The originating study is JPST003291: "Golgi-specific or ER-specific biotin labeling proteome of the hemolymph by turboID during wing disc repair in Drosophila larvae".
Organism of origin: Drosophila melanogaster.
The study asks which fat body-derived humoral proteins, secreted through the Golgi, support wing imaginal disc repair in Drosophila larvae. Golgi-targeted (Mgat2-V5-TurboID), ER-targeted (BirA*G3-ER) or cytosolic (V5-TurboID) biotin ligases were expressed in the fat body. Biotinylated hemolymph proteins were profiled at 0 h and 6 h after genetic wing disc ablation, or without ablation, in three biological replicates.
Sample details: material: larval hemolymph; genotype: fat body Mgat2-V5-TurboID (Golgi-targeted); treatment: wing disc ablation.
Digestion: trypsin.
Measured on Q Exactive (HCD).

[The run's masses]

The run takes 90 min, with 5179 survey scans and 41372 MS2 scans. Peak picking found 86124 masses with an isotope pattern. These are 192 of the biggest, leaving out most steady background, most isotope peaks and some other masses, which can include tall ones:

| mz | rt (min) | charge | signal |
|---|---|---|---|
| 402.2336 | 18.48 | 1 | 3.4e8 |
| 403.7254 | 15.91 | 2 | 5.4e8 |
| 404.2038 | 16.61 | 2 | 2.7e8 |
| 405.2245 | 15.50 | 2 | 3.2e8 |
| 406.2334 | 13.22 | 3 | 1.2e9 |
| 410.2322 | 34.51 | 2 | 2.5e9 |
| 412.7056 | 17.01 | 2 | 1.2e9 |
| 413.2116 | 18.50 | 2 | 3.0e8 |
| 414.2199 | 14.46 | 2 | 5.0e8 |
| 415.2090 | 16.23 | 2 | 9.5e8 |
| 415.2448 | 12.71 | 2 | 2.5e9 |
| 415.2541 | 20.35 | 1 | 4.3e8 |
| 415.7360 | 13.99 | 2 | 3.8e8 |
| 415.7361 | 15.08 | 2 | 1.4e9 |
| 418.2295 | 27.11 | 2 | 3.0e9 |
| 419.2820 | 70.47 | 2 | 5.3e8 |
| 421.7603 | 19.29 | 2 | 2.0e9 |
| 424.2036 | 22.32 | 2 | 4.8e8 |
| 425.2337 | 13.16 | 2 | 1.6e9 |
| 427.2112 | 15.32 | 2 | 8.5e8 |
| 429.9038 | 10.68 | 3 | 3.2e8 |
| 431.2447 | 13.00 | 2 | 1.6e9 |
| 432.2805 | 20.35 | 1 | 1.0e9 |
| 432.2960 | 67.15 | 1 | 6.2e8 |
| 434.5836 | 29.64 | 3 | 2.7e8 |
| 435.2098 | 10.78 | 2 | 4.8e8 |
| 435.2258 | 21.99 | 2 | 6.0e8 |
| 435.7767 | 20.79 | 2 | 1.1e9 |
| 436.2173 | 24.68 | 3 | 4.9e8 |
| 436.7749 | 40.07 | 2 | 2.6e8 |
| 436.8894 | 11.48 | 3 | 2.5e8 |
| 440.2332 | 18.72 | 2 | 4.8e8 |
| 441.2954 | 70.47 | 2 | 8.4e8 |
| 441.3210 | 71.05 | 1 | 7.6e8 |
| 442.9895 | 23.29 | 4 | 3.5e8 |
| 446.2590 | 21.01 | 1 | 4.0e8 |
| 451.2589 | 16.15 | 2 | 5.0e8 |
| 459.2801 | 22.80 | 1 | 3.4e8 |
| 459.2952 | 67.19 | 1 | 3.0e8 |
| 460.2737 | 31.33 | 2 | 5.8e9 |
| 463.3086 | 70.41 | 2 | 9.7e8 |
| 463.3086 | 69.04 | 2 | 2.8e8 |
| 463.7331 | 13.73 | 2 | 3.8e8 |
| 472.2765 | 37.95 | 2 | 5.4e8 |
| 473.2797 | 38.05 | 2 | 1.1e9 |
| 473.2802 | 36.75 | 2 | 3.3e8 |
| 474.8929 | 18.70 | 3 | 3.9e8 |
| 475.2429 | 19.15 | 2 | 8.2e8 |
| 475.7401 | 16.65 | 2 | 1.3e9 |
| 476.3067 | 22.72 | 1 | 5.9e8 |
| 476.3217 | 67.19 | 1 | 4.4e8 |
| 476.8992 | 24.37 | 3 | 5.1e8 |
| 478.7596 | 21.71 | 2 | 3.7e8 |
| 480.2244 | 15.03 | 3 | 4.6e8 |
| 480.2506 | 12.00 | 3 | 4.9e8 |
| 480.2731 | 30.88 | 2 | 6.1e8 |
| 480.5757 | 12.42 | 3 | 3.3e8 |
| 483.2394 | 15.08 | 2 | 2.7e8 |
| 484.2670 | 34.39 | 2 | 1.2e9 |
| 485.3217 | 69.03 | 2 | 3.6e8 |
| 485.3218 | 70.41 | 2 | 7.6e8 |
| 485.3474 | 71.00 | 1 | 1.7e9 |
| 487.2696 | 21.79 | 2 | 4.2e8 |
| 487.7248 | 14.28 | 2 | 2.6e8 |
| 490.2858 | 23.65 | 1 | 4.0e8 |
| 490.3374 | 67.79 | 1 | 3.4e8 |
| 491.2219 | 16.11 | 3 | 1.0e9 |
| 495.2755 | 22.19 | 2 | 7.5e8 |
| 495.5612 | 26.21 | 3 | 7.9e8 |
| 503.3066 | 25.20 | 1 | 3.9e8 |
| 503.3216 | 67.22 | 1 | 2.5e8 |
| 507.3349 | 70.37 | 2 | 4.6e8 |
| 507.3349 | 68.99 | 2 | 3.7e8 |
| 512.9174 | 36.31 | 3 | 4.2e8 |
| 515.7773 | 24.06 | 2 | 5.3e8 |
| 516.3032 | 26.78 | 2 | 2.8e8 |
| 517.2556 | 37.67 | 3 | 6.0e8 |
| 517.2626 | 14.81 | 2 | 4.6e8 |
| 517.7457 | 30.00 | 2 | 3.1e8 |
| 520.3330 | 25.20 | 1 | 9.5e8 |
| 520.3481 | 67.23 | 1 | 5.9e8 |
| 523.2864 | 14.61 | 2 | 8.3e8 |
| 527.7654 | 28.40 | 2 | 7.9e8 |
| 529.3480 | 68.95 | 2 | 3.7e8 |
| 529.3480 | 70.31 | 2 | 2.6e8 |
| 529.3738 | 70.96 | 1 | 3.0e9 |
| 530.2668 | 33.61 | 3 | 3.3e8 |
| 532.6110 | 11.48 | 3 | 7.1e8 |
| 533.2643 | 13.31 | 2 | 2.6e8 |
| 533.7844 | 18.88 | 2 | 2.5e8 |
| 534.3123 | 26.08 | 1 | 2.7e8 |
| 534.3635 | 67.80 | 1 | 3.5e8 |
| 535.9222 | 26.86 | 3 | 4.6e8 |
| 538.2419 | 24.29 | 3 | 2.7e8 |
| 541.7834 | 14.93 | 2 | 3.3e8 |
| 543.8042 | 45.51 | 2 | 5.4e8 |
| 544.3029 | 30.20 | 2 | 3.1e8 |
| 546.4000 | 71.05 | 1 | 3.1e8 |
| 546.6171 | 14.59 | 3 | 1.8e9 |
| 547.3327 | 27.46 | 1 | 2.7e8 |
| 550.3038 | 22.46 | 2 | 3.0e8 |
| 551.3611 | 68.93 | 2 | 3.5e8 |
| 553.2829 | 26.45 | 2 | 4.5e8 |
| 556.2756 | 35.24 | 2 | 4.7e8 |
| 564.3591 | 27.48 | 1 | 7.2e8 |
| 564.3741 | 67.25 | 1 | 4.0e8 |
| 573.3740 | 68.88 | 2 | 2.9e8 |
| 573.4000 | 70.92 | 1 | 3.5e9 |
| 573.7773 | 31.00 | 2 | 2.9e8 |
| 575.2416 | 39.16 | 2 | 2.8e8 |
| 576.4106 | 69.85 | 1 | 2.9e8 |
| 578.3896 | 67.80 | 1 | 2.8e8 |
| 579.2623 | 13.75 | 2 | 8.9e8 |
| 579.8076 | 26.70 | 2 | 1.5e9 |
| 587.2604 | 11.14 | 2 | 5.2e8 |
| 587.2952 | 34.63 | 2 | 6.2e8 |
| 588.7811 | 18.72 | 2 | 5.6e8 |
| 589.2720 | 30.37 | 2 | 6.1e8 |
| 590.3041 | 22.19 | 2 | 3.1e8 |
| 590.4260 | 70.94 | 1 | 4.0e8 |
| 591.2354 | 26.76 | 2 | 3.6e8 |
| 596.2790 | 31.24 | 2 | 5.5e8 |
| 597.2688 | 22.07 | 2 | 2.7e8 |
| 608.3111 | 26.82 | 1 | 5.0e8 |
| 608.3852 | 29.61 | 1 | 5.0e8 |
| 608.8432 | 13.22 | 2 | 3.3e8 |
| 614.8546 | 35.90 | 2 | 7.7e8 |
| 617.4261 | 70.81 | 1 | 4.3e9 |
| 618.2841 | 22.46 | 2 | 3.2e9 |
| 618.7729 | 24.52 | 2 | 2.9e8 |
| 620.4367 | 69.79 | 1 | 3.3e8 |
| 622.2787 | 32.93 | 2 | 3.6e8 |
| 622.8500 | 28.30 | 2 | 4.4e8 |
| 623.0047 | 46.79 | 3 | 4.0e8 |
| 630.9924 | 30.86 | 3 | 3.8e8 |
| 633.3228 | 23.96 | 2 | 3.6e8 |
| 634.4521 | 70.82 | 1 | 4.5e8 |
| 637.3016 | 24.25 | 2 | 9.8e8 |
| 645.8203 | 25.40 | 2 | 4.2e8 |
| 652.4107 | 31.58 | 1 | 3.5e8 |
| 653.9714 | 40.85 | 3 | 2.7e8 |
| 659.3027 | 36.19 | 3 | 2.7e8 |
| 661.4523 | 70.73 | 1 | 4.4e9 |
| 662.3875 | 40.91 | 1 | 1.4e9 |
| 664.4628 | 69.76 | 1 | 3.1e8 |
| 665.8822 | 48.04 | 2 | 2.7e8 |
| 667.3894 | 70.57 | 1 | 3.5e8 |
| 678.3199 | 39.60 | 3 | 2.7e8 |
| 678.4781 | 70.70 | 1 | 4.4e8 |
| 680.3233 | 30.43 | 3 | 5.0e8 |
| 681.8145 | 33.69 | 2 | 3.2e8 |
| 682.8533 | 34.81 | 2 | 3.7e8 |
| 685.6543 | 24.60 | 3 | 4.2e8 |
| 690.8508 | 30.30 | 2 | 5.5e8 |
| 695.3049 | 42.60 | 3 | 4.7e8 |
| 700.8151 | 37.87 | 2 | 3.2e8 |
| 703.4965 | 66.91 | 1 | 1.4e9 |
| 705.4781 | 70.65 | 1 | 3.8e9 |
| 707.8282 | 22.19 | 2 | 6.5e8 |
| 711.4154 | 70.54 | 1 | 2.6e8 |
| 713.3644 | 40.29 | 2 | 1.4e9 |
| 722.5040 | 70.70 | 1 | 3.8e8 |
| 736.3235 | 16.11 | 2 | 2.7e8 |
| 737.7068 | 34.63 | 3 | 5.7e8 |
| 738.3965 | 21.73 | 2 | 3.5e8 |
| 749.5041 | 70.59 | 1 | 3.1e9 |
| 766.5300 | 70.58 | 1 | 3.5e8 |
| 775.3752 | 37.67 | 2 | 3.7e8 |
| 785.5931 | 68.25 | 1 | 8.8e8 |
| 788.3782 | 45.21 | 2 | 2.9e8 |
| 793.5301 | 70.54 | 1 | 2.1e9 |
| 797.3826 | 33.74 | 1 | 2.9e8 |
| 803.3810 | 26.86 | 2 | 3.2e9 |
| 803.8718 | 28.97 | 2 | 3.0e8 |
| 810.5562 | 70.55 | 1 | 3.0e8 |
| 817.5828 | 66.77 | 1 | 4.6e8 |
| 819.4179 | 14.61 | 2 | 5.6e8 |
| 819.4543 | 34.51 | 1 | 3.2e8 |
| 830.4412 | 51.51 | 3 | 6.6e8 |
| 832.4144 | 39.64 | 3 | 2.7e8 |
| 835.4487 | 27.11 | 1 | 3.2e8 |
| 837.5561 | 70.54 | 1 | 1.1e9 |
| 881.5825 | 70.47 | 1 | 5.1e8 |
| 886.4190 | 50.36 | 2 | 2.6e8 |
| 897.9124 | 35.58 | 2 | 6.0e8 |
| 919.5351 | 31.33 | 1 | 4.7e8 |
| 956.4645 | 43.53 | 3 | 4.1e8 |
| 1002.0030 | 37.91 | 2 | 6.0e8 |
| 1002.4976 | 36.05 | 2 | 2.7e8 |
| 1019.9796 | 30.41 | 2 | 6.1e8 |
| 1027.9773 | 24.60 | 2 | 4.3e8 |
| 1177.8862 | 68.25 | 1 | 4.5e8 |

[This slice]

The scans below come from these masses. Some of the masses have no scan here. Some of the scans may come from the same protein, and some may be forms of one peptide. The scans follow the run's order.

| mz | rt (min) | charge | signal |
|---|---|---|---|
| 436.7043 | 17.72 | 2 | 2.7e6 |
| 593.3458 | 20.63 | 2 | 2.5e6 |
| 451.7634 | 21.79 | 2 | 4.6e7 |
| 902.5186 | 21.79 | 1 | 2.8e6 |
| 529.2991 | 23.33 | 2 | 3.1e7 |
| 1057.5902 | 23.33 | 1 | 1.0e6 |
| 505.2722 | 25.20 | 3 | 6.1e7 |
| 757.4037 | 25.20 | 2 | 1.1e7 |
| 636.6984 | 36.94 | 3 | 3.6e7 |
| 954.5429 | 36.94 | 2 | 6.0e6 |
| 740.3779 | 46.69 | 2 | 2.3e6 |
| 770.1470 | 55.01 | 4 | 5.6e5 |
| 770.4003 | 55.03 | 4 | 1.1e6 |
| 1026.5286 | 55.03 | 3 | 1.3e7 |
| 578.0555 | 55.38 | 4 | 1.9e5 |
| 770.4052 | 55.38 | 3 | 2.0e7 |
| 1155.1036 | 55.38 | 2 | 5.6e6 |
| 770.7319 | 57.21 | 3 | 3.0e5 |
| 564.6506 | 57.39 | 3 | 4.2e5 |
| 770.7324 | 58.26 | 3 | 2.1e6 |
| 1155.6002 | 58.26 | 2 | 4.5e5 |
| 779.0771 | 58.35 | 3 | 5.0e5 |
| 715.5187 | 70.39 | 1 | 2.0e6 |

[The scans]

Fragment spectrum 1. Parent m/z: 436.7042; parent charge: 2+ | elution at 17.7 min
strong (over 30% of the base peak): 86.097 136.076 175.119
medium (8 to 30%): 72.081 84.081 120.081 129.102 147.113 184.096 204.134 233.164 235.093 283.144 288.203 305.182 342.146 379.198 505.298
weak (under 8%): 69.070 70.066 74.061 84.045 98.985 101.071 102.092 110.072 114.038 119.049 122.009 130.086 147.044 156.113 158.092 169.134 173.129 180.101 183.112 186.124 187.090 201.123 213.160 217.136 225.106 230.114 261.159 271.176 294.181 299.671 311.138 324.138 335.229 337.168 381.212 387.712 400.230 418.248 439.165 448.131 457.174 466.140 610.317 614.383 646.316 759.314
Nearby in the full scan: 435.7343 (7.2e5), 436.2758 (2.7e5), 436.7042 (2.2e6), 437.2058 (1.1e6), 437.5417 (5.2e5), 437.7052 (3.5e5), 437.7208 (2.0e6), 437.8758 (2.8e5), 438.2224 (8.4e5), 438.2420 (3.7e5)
Call: IC[+45.9877]TQSFK
Estimated probability: 0.90
From: Apolipophorins (apolpp, Q9V496)
Fragment assignments: 74.061: T immonium, 84.045: Q-17 immonium, 84.081: K-17 immonium, 86.097: L/I immonium, 101.071: Q immonium, 120.081: F immonium, 129.102: y1-18, 130.086: y1-17, 147.113: y1, 235.093: a2, 294.181: y2, 381.212: y3, 466.140: internal C[+45.9877]TQS, 610.317: y5, 759.314: y6

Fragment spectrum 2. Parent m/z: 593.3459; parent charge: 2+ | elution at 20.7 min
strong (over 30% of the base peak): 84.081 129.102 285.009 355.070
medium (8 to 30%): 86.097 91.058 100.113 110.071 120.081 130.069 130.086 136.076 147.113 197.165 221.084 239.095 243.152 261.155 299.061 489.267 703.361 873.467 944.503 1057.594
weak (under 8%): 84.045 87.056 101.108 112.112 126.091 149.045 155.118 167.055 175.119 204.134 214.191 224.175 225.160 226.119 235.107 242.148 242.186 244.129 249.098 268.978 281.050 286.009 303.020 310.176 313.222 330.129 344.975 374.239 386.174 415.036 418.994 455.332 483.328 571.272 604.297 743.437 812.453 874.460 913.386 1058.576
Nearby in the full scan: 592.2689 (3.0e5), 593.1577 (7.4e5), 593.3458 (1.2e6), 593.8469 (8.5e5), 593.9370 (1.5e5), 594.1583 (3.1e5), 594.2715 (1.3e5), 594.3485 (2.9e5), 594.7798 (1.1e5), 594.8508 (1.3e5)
Call: KIAGIVDDINK
Estimated probability: 0.99
From: Apolipophorins (apolpp, Q9V496)
Fragment assignments: 84.081: K-17 immonium, 86.097: L/I immonium, 87.056: N immonium, 101.108: a1, 129.102: y1-18, 130.086: y1-17, 147.113: y1, 214.191: a2, 224.175: b2-18, 225.160: b2-17, 242.148: internal IAG, 242.186: b2, 244.129: y2-17, 261.155: y2, 313.222: b3, 330.129: internal VDD, 374.239: y3, 455.332: a5, 483.328: b5, 489.267: y4, 604.297: y5, 703.361: y6, 812.453: b8, 873.467: y8, 944.503: y9, 1057.594: y10

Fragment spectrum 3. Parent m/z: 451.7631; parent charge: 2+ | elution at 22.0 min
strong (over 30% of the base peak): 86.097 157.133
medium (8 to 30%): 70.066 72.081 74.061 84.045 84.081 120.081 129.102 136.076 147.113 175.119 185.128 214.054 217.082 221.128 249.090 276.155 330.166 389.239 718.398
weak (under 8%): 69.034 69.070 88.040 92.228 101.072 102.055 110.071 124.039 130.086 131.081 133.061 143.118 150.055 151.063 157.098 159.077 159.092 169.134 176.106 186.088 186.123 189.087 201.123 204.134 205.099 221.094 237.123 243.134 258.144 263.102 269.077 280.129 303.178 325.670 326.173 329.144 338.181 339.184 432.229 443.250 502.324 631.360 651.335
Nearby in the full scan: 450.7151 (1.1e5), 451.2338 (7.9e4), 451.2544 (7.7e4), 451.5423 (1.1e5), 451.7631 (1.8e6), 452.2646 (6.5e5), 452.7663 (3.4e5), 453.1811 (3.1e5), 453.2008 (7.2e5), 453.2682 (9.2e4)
Call: AISEILEK
Estimated probability: 0.99
From: Apolipophorins (apolpp, Q9V496)
Fragment assignments: 84.045: E-18 immonium, 84.081: K-17 immonium, 86.097: L/I immonium, 102.055: E immonium, 129.102: y1-18, 130.086: y1-17, 147.113: y1, 157.133: a2, 185.128: b2, 189.087: internal SE-28, 201.123: internal IS, 217.082: internal SE, 243.134: internal EI, 258.144: y2-18, 276.155: y2, 330.166: internal ISE, 389.239: y3, 443.250: parent-17^2+, 502.324: y4, 631.360: y5, 718.398: y6

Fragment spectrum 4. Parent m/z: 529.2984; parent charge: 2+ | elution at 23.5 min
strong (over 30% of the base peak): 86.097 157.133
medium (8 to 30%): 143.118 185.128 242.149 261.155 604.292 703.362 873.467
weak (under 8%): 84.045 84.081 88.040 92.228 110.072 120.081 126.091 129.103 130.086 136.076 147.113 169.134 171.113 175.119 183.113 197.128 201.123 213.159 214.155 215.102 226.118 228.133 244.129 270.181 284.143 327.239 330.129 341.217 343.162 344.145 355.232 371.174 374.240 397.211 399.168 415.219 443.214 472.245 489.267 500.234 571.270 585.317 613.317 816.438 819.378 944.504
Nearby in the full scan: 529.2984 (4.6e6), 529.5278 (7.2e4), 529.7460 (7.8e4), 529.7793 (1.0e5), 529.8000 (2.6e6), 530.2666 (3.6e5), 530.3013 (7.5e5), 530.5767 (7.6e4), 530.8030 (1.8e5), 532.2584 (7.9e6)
Compared with scan 2, the neutral mass is about 128.10 Da lighter. The peaks in common include that scan's y1, y2, y3, y4, y5, y6, y8 and y9. Shifted by that mass: scan 2's b3 to 185.128 (b2 here), b5 to 355.232 (b4 here).
Call: IAGIVDDINK
Estimated probability: 0.99
From: Apolipophorins (apolpp, Q9V496)
Fragment assignments: 84.081: K-17 immonium, 86.097: L/I immonium, 88.040: D immonium, 129.103: y1-18, 130.086: y1-17, 143.118: internal GI-28, 147.113: y1, 157.133: a2, 171.113: internal GI, 185.128: b2, 213.159: internal IV, 214.155: a3, 215.102: internal VD, 228.133: internal IN, 242.149: b3, 244.129: y2-17, 261.155: y2, 270.181: internal GIV, 327.239: a4, 330.129: internal VDD, 341.217: internal AGIV, 343.162: internal DIN, 344.145: internal DDI, 355.232: b4, 374.240: y3, 443.214: internal IVDD, 472.245: y4-17, 489.267: y4, 604.292: y5, 703.362: y6, 816.438: y7, 873.467: y8, 944.504: y9

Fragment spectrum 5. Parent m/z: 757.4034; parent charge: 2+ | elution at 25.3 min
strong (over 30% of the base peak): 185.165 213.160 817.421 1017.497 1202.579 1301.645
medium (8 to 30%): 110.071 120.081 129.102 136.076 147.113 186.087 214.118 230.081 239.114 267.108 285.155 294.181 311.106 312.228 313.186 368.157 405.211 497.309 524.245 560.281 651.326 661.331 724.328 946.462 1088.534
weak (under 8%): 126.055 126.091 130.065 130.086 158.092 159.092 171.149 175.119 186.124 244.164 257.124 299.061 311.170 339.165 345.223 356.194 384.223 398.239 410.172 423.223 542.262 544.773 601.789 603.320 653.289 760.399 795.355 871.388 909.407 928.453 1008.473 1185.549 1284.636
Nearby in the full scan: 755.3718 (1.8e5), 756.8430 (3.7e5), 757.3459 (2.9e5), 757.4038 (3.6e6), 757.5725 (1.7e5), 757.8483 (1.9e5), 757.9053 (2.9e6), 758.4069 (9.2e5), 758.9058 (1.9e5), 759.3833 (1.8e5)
Call: IVVNAAEGVTHEFK
Estimated probability: 0.99
From: Apolipophorins (apolpp, Q9V496)
Fragment assignments: 110.071: H immonium, 120.081: F immonium, 129.102: y1-18, 130.086: y1-17, 147.113: y1, 158.092: internal NA-28, 185.165: a2, 186.087: internal NA, 186.124: internal VN-28, 213.160: b2, 214.118: internal VN, 239.114: internal TH, 257.124: internal NAA, 267.108: internal HE, 285.155: internal VNA, 294.181: y2, 312.228: b3, 313.186: internal VVN, 356.194: internal VNAA, 368.157: internal THE, 384.223: internal VVNA, 405.211: y3-18, 423.223: y3, 497.309: b5, 544.773: y10^2+, 560.281: y4, 601.789: y11^2+, 651.326: y12^2+, 661.331: y5, 760.399: y6, 817.421: y7, 928.453: y8-18, 946.462: y8, 1017.497: y9, 1088.534: y10, 1185.549: y11-17, 1202.579: y11, 1301.645: y12

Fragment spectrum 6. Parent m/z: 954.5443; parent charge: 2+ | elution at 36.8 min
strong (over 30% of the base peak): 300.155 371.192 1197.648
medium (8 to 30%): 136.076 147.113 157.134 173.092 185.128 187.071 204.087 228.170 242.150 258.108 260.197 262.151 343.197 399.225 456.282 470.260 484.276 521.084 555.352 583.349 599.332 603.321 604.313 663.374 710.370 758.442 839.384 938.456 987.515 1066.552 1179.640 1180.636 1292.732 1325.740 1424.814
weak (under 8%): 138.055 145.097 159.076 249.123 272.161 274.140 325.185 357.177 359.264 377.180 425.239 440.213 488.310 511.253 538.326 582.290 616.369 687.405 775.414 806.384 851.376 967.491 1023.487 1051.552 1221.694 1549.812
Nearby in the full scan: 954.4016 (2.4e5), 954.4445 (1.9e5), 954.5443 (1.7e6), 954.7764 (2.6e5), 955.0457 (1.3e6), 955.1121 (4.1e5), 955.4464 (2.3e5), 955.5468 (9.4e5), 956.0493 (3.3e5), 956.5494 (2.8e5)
Call: AIGEIVKPINDAAQEVIK
Estimated probability: 0.99
From: Apolipophorins (apolpp, Q9V496)
Fragment assignments: 147.113: y1, 157.134: a2, 159.076: internal GE-28, 185.128: b2, 187.071: internal GE, 228.170: internal VK, 242.150: b3, 258.108: internal QE, 260.197: y2, 300.155: internal IGE, 325.185: internal PIN, 343.197: a4, 357.177: internal QEV, 359.264: y3, 371.192: b4, 399.225: internal GEIV, 440.213: internal PIND, 456.282: a5, 470.260: internal QEVI, 484.276: b5, 488.310: y4, 511.253: internal PINDA, 555.352: a6, 582.290: internal PINDAA, 583.349: b6, 599.332: y11^2+, 616.369: y5, 663.374: y12^2+, 687.405: y6, 758.442: y7, 775.414: b15^2+, 987.515: y9, 1179.640: y11-18, 1180.636: y11-17, 1197.648: y11, 1221.694: b12, 1292.732: b13, 1325.740: y12, 1424.814: y13, 1549.812: b15

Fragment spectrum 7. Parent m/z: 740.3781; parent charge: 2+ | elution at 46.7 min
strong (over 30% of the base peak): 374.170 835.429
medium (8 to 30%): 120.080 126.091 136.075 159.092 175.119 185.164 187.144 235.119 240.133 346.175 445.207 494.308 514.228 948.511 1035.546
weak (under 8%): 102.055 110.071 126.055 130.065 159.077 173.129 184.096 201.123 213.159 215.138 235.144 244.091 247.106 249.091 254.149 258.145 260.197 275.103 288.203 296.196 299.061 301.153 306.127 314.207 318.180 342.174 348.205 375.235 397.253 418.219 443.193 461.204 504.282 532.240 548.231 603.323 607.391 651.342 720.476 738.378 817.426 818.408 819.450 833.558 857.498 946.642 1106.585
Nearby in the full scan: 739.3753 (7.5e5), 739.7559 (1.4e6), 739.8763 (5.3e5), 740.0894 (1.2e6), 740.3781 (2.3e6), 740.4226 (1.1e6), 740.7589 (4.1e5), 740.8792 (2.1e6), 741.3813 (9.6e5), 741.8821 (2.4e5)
Call: (-17.03)-QYVASLPSFESIR
Estimated probability: 0.99
From: Apolipophorins (apolpp, Q9V496)
Fragment assignments: 102.055: E immonium, 120.080: F immonium, 136.075: Y immonium, 159.077: internal AS, 173.129: internal SL-28, 175.119: y1, 201.123: internal SL, 240.133: internal VAS-18, 247.106: a2, 258.145: internal VAS, 275.103: b2, 288.203: y2, 346.175: a3, 374.170: b3, 375.235: y3, 418.219: y7^2+, 445.207: b4, 461.204: internal PSFE, 504.282: y4, 514.228: b5-18, 532.240: b5, 548.231: internal PSFES, 651.342: y5, 738.378: y6, 817.426: y7-18, 818.408: y7-17, 835.429: y7, 948.511: y8, 1035.546: y9, 1106.585: y10
Apparently also in the isolation window: VITIQDTEAGNELILLPHLK/3 at m/z 739.76, with 213.159: b2, 260.197: y2, 314.207: b3, 397.253: y3, 494.308: y4, 607.391: y5, 720.476: y6, 833.558: y7, 946.642: y8

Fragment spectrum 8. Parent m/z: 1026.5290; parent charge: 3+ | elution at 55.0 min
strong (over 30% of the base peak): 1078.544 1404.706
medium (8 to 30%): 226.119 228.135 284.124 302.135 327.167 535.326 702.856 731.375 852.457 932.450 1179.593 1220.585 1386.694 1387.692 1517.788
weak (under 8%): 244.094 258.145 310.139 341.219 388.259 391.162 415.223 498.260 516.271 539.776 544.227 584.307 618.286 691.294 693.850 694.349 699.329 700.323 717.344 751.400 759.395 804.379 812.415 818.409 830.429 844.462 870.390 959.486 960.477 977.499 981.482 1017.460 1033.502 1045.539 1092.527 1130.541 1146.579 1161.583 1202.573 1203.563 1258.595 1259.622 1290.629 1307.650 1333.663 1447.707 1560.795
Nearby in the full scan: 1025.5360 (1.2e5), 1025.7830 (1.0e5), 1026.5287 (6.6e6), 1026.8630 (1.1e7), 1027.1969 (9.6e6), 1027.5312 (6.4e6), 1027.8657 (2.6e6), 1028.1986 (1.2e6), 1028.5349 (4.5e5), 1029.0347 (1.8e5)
Call: ATELTNSLFDQINILPQTPETSEFLQK
Estimated probability: 0.99
From: Apolipophorins (apolpp, Q9V496)
Fragment assignments: 226.119: internal PQ, 228.135: internal IN, 244.094: internal DQ, 258.145: y2-17, 284.124: b3-18, 302.135: b3, 327.167: internal PQT, 341.219: internal INI, 388.259: y3, 391.162: internal FDQ, 415.223: b4, 498.260: b5-18, 516.271: b5, 535.326: y4, 539.776: y9^2+, 544.227: internal PETSE, 691.294: internal PETSEF, 693.850: y12-18^2+, 694.349: y12-17^2+, 699.329: b7-18, 700.323: b7-17, 702.856: y12^2+, 717.344: b7, 751.400: y6, 759.395: y13^2+, 812.415: b8-18, 830.429: b8, 852.457: y7, 959.486: b9-18, 960.477: b9-17, 977.499: b9, 981.482: y8, 1078.544: y9, 1092.527: b10, 1161.583: y10-18, 1179.593: y10, 1202.573: b11-18, 1203.563: b11-17, 1220.585: b11, 1290.629: y11-17, 1307.650: y11, 1333.663: b12, 1386.694: y12-18, 1387.692: y12-17, 1404.706: y12, 1447.707: b13, 1517.788: y13, 1560.795: b14

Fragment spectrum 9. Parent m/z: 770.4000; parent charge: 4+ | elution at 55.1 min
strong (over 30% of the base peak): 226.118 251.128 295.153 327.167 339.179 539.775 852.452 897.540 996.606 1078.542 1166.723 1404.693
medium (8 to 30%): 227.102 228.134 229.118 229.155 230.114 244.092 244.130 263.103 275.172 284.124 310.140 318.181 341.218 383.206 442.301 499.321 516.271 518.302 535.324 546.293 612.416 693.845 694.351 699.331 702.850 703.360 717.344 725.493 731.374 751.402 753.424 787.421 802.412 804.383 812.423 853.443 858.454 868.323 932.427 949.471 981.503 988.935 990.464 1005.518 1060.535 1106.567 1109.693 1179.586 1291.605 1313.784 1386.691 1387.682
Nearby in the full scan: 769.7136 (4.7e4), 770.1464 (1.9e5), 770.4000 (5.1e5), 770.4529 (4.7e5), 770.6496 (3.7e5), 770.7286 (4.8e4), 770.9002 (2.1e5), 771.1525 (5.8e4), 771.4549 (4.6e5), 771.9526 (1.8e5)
Call: ATELTNSLFDQINILPQTPETSEFLQK at M+1
Estimated probability: 0.90
From: Apolipophorins (apolpp, Q9V496)
Fragment assignments: 275.172: y2, 284.124: b3-18, 327.167: internal PQT, 341.218: internal INI, 516.271: b5, 518.302: y4-17, 535.324: y4, 539.775: y9^2+, 693.845: y12-18^2+, 694.351: y12-17^2+, 699.331: b7-18, 702.850: y12^2+, 717.344: b7, 751.402: y6, 812.423: b8-18, 852.452: y7, 981.503: y8, 1060.535: y9-18, 1078.542: y9, 1179.586: y10, 1386.691: y12-18, 1387.682: y12-17, 1404.693: y12

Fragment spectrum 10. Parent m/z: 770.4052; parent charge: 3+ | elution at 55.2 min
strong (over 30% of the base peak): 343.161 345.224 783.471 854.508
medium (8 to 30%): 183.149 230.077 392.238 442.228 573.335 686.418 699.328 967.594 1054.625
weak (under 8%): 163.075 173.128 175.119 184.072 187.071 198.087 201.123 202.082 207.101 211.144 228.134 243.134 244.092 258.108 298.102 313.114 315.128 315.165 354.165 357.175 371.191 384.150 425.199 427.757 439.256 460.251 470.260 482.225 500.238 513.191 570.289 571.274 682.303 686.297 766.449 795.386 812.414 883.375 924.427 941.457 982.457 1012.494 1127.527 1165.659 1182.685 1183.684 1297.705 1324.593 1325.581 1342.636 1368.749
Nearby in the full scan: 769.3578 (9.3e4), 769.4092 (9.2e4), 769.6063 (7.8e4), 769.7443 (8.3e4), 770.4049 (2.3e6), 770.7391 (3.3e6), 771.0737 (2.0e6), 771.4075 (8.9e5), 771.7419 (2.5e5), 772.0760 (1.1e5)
Call: NDIVQELEADQSIAPIIDGIR
Estimated probability: 0.99
From: Apolipophorins (apolpp, Q9V496)
Fragment assignments: 173.128: internal SI-28, 175.119: y1, 183.149: internal PI-28, 187.071: internal AD, 201.123: internal SI, 202.082: a2, 211.144: internal PI, 228.134: internal VQ, 230.077: b2, 243.134: internal EL, 244.092: internal DQ, 258.108: internal QE, 315.128: internal ADQ, 315.165: a3, 343.161: b3, 345.224: y3, 357.175: internal VQE, 371.191: internal QEL, 392.238: y7^2+, 425.199: b4-17, 427.757: y8^2+, 439.256: internal PIID, 442.228: b4, 460.251: y4, 470.260: internal IVQE, 500.238: internal QELE, 570.289: b5, 573.335: y5, 682.303: b6-17, 686.418: y6, 699.328: b6, 766.449: y7-17, 783.471: y7, 795.386: b7-17, 812.414: b7, 854.508: y8, 924.427: b8-17, 941.457: b8, 967.594: y9, 1012.494: b9, 1054.625: y10, 1127.527: b10, 1165.659: y11-17, 1182.685: y11, 1183.684: y11 13C, 1297.705: y12, 1324.593: b12-18, 1325.581: b12-17, 1368.749: y13

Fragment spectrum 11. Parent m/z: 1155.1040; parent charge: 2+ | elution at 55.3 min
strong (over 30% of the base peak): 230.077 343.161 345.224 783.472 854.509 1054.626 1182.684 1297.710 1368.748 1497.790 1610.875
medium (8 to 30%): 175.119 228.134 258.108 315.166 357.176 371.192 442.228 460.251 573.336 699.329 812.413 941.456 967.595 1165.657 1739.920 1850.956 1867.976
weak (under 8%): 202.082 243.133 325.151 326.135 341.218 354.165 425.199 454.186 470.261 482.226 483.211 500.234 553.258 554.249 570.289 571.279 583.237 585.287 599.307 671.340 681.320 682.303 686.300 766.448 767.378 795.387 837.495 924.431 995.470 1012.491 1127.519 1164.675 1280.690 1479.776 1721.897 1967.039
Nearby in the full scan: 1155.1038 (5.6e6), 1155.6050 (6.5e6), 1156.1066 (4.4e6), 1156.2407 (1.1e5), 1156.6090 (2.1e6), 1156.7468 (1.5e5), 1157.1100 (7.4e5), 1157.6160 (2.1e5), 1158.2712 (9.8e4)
The same neutral mass as scan 10, at another charge and at about the same time. Shared peaks include scan 10's y5, y7, y8, y9, y10, y11, y12 and y13.
Call: NDIVQELEADQSIAPIIDGIR
Estimated probability: 0.99
From: Apolipophorins (apolpp, Q9V496)
Fragment assignments: 175.119: y1, 202.082: a2, 228.134: internal VQ, 230.077: b2, 243.133: internal EL, 258.108: internal QE, 315.166: a3, 325.151: b3-18, 326.135: b3-17, 341.218: internal IVQ, 343.161: b3, 345.224: y3, 357.176: internal VQE, 371.192: internal QEL, 425.199: b4-17, 442.228: b4, 460.251: y4, 470.261: internal IVQE, 500.234: internal QELE, 553.258: b5-17, 570.289: b5, 573.336: y5, 671.340: a6, 681.320: b6-18, 682.303: b6-17, 699.329: b6, 766.448: y7-17, 783.472: y7, 795.387: b7-17, 812.413: b7, 854.509: y8, 924.431: b8-17, 941.456: b8, 967.595: y9, 995.470: b9-17, 1012.491: b9, 1054.626: y10, 1127.519: b10, 1164.675: y11-18, 1165.657: y11-17, 1182.684: y11, 1280.690: y12-17, 1297.710: y12, 1368.748: y13, 1479.776: y14-18, 1497.790: y14, 1610.875: y15, 1721.897: y16-18, 1739.920: y16, 1850.956: y17-17, 1867.976: y17, 1967.039: y18

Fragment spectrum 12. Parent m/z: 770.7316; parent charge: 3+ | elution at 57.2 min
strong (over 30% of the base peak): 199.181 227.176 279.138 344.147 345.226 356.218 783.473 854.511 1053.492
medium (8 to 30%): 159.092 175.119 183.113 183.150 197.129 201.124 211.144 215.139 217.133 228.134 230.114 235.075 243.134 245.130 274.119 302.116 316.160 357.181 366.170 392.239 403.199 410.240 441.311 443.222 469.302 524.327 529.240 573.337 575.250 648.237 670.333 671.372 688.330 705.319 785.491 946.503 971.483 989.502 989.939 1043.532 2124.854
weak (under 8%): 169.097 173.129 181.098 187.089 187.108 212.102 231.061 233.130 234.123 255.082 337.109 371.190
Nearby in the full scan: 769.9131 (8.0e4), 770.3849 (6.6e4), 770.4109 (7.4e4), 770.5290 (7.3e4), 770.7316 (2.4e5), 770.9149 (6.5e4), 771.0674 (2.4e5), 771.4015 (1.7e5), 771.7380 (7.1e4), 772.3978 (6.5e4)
Relative to scan 10, this peptide measures about 0.98 Da heavier. The peaks in common include scan 10's y1, y3, y5, y7, y7^2+ and y8. Shifted by that mass: that scan's b2 to 231.061, b3 to 344.147.
Call: N(+0.98)DIVQELEADQSIAPIIDGIR
Estimated probability: 0.90
From: Apolipophorins (apolpp, Q9V496)
Fragment assignments: 175.119: y1, 231.061: b2, 344.147: b3, 345.226: y3, 371.190: internal QEL, 392.239: y7^2+, 443.222: b4, 573.337: y5, 783.473: y7, 854.511: y8

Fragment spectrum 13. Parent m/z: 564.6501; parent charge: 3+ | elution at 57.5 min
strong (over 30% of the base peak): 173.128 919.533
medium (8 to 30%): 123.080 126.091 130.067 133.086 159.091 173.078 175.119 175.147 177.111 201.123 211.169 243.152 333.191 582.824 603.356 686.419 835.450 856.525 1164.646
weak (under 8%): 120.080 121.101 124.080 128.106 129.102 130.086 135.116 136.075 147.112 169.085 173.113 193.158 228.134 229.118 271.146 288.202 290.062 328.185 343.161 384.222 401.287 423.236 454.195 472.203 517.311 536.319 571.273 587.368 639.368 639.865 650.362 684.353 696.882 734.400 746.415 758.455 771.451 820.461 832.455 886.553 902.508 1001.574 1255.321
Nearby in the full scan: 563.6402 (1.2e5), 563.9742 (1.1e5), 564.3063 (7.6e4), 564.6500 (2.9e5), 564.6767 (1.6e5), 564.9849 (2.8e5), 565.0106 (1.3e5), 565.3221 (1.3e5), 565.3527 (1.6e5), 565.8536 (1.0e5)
Call: SIVDIYDKLQALWK
Estimated probability: 0.99
From: Apolipophorins (apolpp, Q9V496)
Fragment assignments: 129.102: y1-18, 130.086: y1-17, 136.075: Y immonium, 147.112: y1, 159.091: W immonium, 173.128: a2, 201.123: b2, 328.185: internal IVD, 333.191: y2, 517.311: y4, 582.824: y9^2+, 639.368: y10^2+, 639.865: y10^2+ 13C, 696.882: y11^2+, 746.415: y12^2+, 758.455: y6, 886.553: y7, 1001.574: y8, 1164.646: y9

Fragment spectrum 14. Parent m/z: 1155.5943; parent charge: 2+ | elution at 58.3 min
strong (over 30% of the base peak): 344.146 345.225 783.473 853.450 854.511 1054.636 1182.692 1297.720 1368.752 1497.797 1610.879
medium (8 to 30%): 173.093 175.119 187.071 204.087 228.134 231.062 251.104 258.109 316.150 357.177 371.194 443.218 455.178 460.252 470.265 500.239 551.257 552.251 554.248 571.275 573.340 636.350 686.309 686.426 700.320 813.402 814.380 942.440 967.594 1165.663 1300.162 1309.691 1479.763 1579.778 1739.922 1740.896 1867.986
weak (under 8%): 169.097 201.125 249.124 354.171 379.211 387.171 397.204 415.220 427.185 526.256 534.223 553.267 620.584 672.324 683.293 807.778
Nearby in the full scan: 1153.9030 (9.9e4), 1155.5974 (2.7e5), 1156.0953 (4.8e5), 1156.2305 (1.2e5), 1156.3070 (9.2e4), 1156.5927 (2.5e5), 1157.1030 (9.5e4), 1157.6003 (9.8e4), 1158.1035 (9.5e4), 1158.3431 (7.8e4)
The same neutral mass as scan 12, at another charge. Recurring here: that scan's b2, b3, b4, y1, y3, y5, y7 and y8.
Call: N(+0.98)DIVQELEADQSIAPIIDGIR
Estimated probability: 0.98
From: Apolipophorins (apolpp, Q9V496)
Fragment assignments: 169.097: internal AP, 175.119: y1, 187.071: internal AD, 201.125: internal SI, 228.134: internal VQ, 231.062: b2, 258.109: internal QE, 316.150: a3, 344.146: b3, 345.225: y3, 357.177: internal VQE, 371.194: internal QEL, 415.220: a4, 443.218: b4, 460.252: y4, 470.265: internal IVQE, 500.239: internal QELE, 553.267: b5-18, 554.248: b5-17, 571.275: b5, 573.340: y5, 672.324: a6, 683.293: b6-17, 686.426: y6, 700.320: b6, 783.473: y7, 813.402: b7, 854.511: y8, 942.440: b8, 967.594: y9, 1054.636: y10, 1165.663: y11-17, 1182.692: y11, 1297.720: y12, 1368.752: y13, 1479.763: y14-18, 1497.797: y14, 1610.879: y15, 1739.922: y16, 1867.986: y17

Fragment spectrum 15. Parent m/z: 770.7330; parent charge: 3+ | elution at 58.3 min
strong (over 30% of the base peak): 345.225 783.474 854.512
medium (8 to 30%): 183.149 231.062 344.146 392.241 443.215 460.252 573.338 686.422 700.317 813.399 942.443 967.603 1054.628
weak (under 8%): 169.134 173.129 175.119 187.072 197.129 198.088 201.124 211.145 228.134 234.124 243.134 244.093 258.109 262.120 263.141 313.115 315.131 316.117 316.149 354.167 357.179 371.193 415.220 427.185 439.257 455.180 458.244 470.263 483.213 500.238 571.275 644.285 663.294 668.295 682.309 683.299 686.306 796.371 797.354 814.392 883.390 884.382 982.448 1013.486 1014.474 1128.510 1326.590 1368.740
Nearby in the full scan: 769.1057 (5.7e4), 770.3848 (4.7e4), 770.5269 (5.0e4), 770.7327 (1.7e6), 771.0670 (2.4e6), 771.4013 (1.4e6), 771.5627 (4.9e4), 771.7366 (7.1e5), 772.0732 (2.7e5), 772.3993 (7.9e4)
The same neutral mass as scan 14, at another charge and at about the same time. Recurring here: scan 14's y4, y5, y6, y7, y8, y9, y10 and y13.
Call: N(+0.98)DIVQELEADQSIAPIIDGIR
Estimated probability: 0.98
From: Apolipophorins (apolpp, Q9V496)
Fragment assignments: 173.129: internal SI-28, 175.119: y1, 183.149: internal PI-28, 187.072: internal AD, 201.124: internal SI, 211.145: internal PI, 228.134: internal VQ, 231.062: b2, 243.134: internal EL, 244.093: internal DQ, 258.109: internal QE, 315.131: internal ADQ, 316.117: internal EAD, 316.149: a3, 344.146: b3, 345.225: y3, 357.179: internal VQE, 371.193: internal QEL, 392.241: y7^2+, 415.220: a4, 439.257: internal PIID, 443.215: b4, 460.252: y4, 470.263: internal IVQE, 500.238: internal QELE, 571.275: b5, 573.338: y5, 682.309: b6-18, 686.422: y6, 700.317: b6, 783.474: y7, 796.371: b7-17, 813.399: b7, 854.512: y8, 942.443: b8, 967.603: y9, 1013.486: b9, 1054.628: y10, 1128.510: b10, 1368.740: y13

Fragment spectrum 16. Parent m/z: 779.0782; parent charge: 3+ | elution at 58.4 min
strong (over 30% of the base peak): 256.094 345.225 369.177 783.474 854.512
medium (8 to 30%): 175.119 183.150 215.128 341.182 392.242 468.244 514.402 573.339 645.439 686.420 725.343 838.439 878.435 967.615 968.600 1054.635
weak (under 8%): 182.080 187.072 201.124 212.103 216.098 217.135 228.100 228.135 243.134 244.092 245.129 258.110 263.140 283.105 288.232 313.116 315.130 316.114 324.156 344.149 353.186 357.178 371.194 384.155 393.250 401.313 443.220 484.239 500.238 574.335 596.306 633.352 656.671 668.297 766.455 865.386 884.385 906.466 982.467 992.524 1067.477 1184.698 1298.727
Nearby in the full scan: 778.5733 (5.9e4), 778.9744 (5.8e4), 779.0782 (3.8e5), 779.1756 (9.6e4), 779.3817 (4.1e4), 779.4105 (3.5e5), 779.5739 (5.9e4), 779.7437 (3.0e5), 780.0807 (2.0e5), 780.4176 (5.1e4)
Relative to scan 10, the neutral mass is about 26.02 Da heavier. The peaks in common include that scan's y1, y3, y5, y6, y7, y7^2+, y8 and y10. Shifted by that mass: scan 10's b2 to 256.094, b3 to 369.177, b4 to 468.244, b5 to 596.306, b6 to 725.343.
Call: (+26.02)-NDIVQELEADQSIAPIIDGIR
Estimated probability: 0.90
From: Apolipophorins (apolpp, Q9V496)
Fragment assignments: 175.119: y1, 187.072: internal AD, 201.124: internal SI, 216.098: internal QS, 228.100: a2, 228.135: internal VQ, 243.134: internal EL, 244.092: internal DQ, 256.094: b2, 258.110: internal QE, 315.130: internal ADQ, 316.114: internal EAD, 341.182: a3, 345.225: y3, 353.186: internal QEL-18, 357.178: internal VQE, 369.177: b3, 371.194: internal QEL, 392.242: y7^2+, 443.220: y4-17, 468.244: b4, 500.238: internal QELE, 573.339: y5, 596.306: b5, 686.420: y6, 725.343: b6, 766.455: y7-17, 783.474: y7, 838.439: b7, 854.512: y8, 1054.635: y10

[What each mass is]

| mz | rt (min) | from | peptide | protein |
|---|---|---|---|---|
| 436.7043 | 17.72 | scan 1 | IC[+45.9877]TQSFK | apolpp |
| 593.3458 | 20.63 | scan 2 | KIAGIVDDINK | apolpp |
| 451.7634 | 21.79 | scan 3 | AISEILEK | apolpp |
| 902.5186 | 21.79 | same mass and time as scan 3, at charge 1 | AISEILEK | apolpp |
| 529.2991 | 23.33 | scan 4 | IAGIVDDINK | apolpp |
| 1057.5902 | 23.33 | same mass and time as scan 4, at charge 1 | IAGIVDDINK | apolpp |
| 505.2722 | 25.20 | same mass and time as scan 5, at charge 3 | IVVNAAEGVTHEFK | apolpp |
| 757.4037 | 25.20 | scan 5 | IVVNAAEGVTHEFK | apolpp |
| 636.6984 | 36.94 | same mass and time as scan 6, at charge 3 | AIGEIVKPINDAAQEVIK | apolpp |
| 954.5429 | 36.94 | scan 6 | AIGEIVKPINDAAQEVIK | apolpp |
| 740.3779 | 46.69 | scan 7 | (-17.03)-QYVASLPSFESIR | apolpp |
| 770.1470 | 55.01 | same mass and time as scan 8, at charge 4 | ATELTNSLFDQINILPQTPETSEFLQK | apolpp |
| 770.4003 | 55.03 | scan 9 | ATELTNSLFDQINILPQTPETSEFLQK at M+1 | apolpp |
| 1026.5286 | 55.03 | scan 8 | ATELTNSLFDQINILPQTPETSEFLQK | apolpp |
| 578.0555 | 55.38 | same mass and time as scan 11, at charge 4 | NDIVQELEADQSIAPIIDGIR | apolpp |
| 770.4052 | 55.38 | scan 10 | NDIVQELEADQSIAPIIDGIR | apolpp |
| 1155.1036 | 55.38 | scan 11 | NDIVQELEADQSIAPIIDGIR | apolpp |
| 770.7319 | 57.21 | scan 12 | N(+0.98)DIVQELEADQSIAPIIDGIR | apolpp |
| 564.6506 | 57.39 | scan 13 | SIVDIYDKLQALWK | apolpp |
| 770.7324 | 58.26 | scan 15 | N(+0.98)DIVQELEADQSIAPIIDGIR | apolpp |
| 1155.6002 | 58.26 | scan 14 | N(+0.98)DIVQELEADQSIAPIIDGIR | apolpp |
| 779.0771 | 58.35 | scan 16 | (+26.02)-NDIVQELEADQSIAPIIDGIR | apolpp |
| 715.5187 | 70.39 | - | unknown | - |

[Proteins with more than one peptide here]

- Scans 1, 2, 3, 4, 5, 6, 7, 8, 9, 10, 11, 12, 13, 14, 15 and 16: 10 peptides of Apolipophorins (apolpp, Q9V496). These scans cover residues 2479-2499, 2504-2522, 2526-2539, 2567-2573, 2592-2636 and 2652-2678 of its 3351 residues.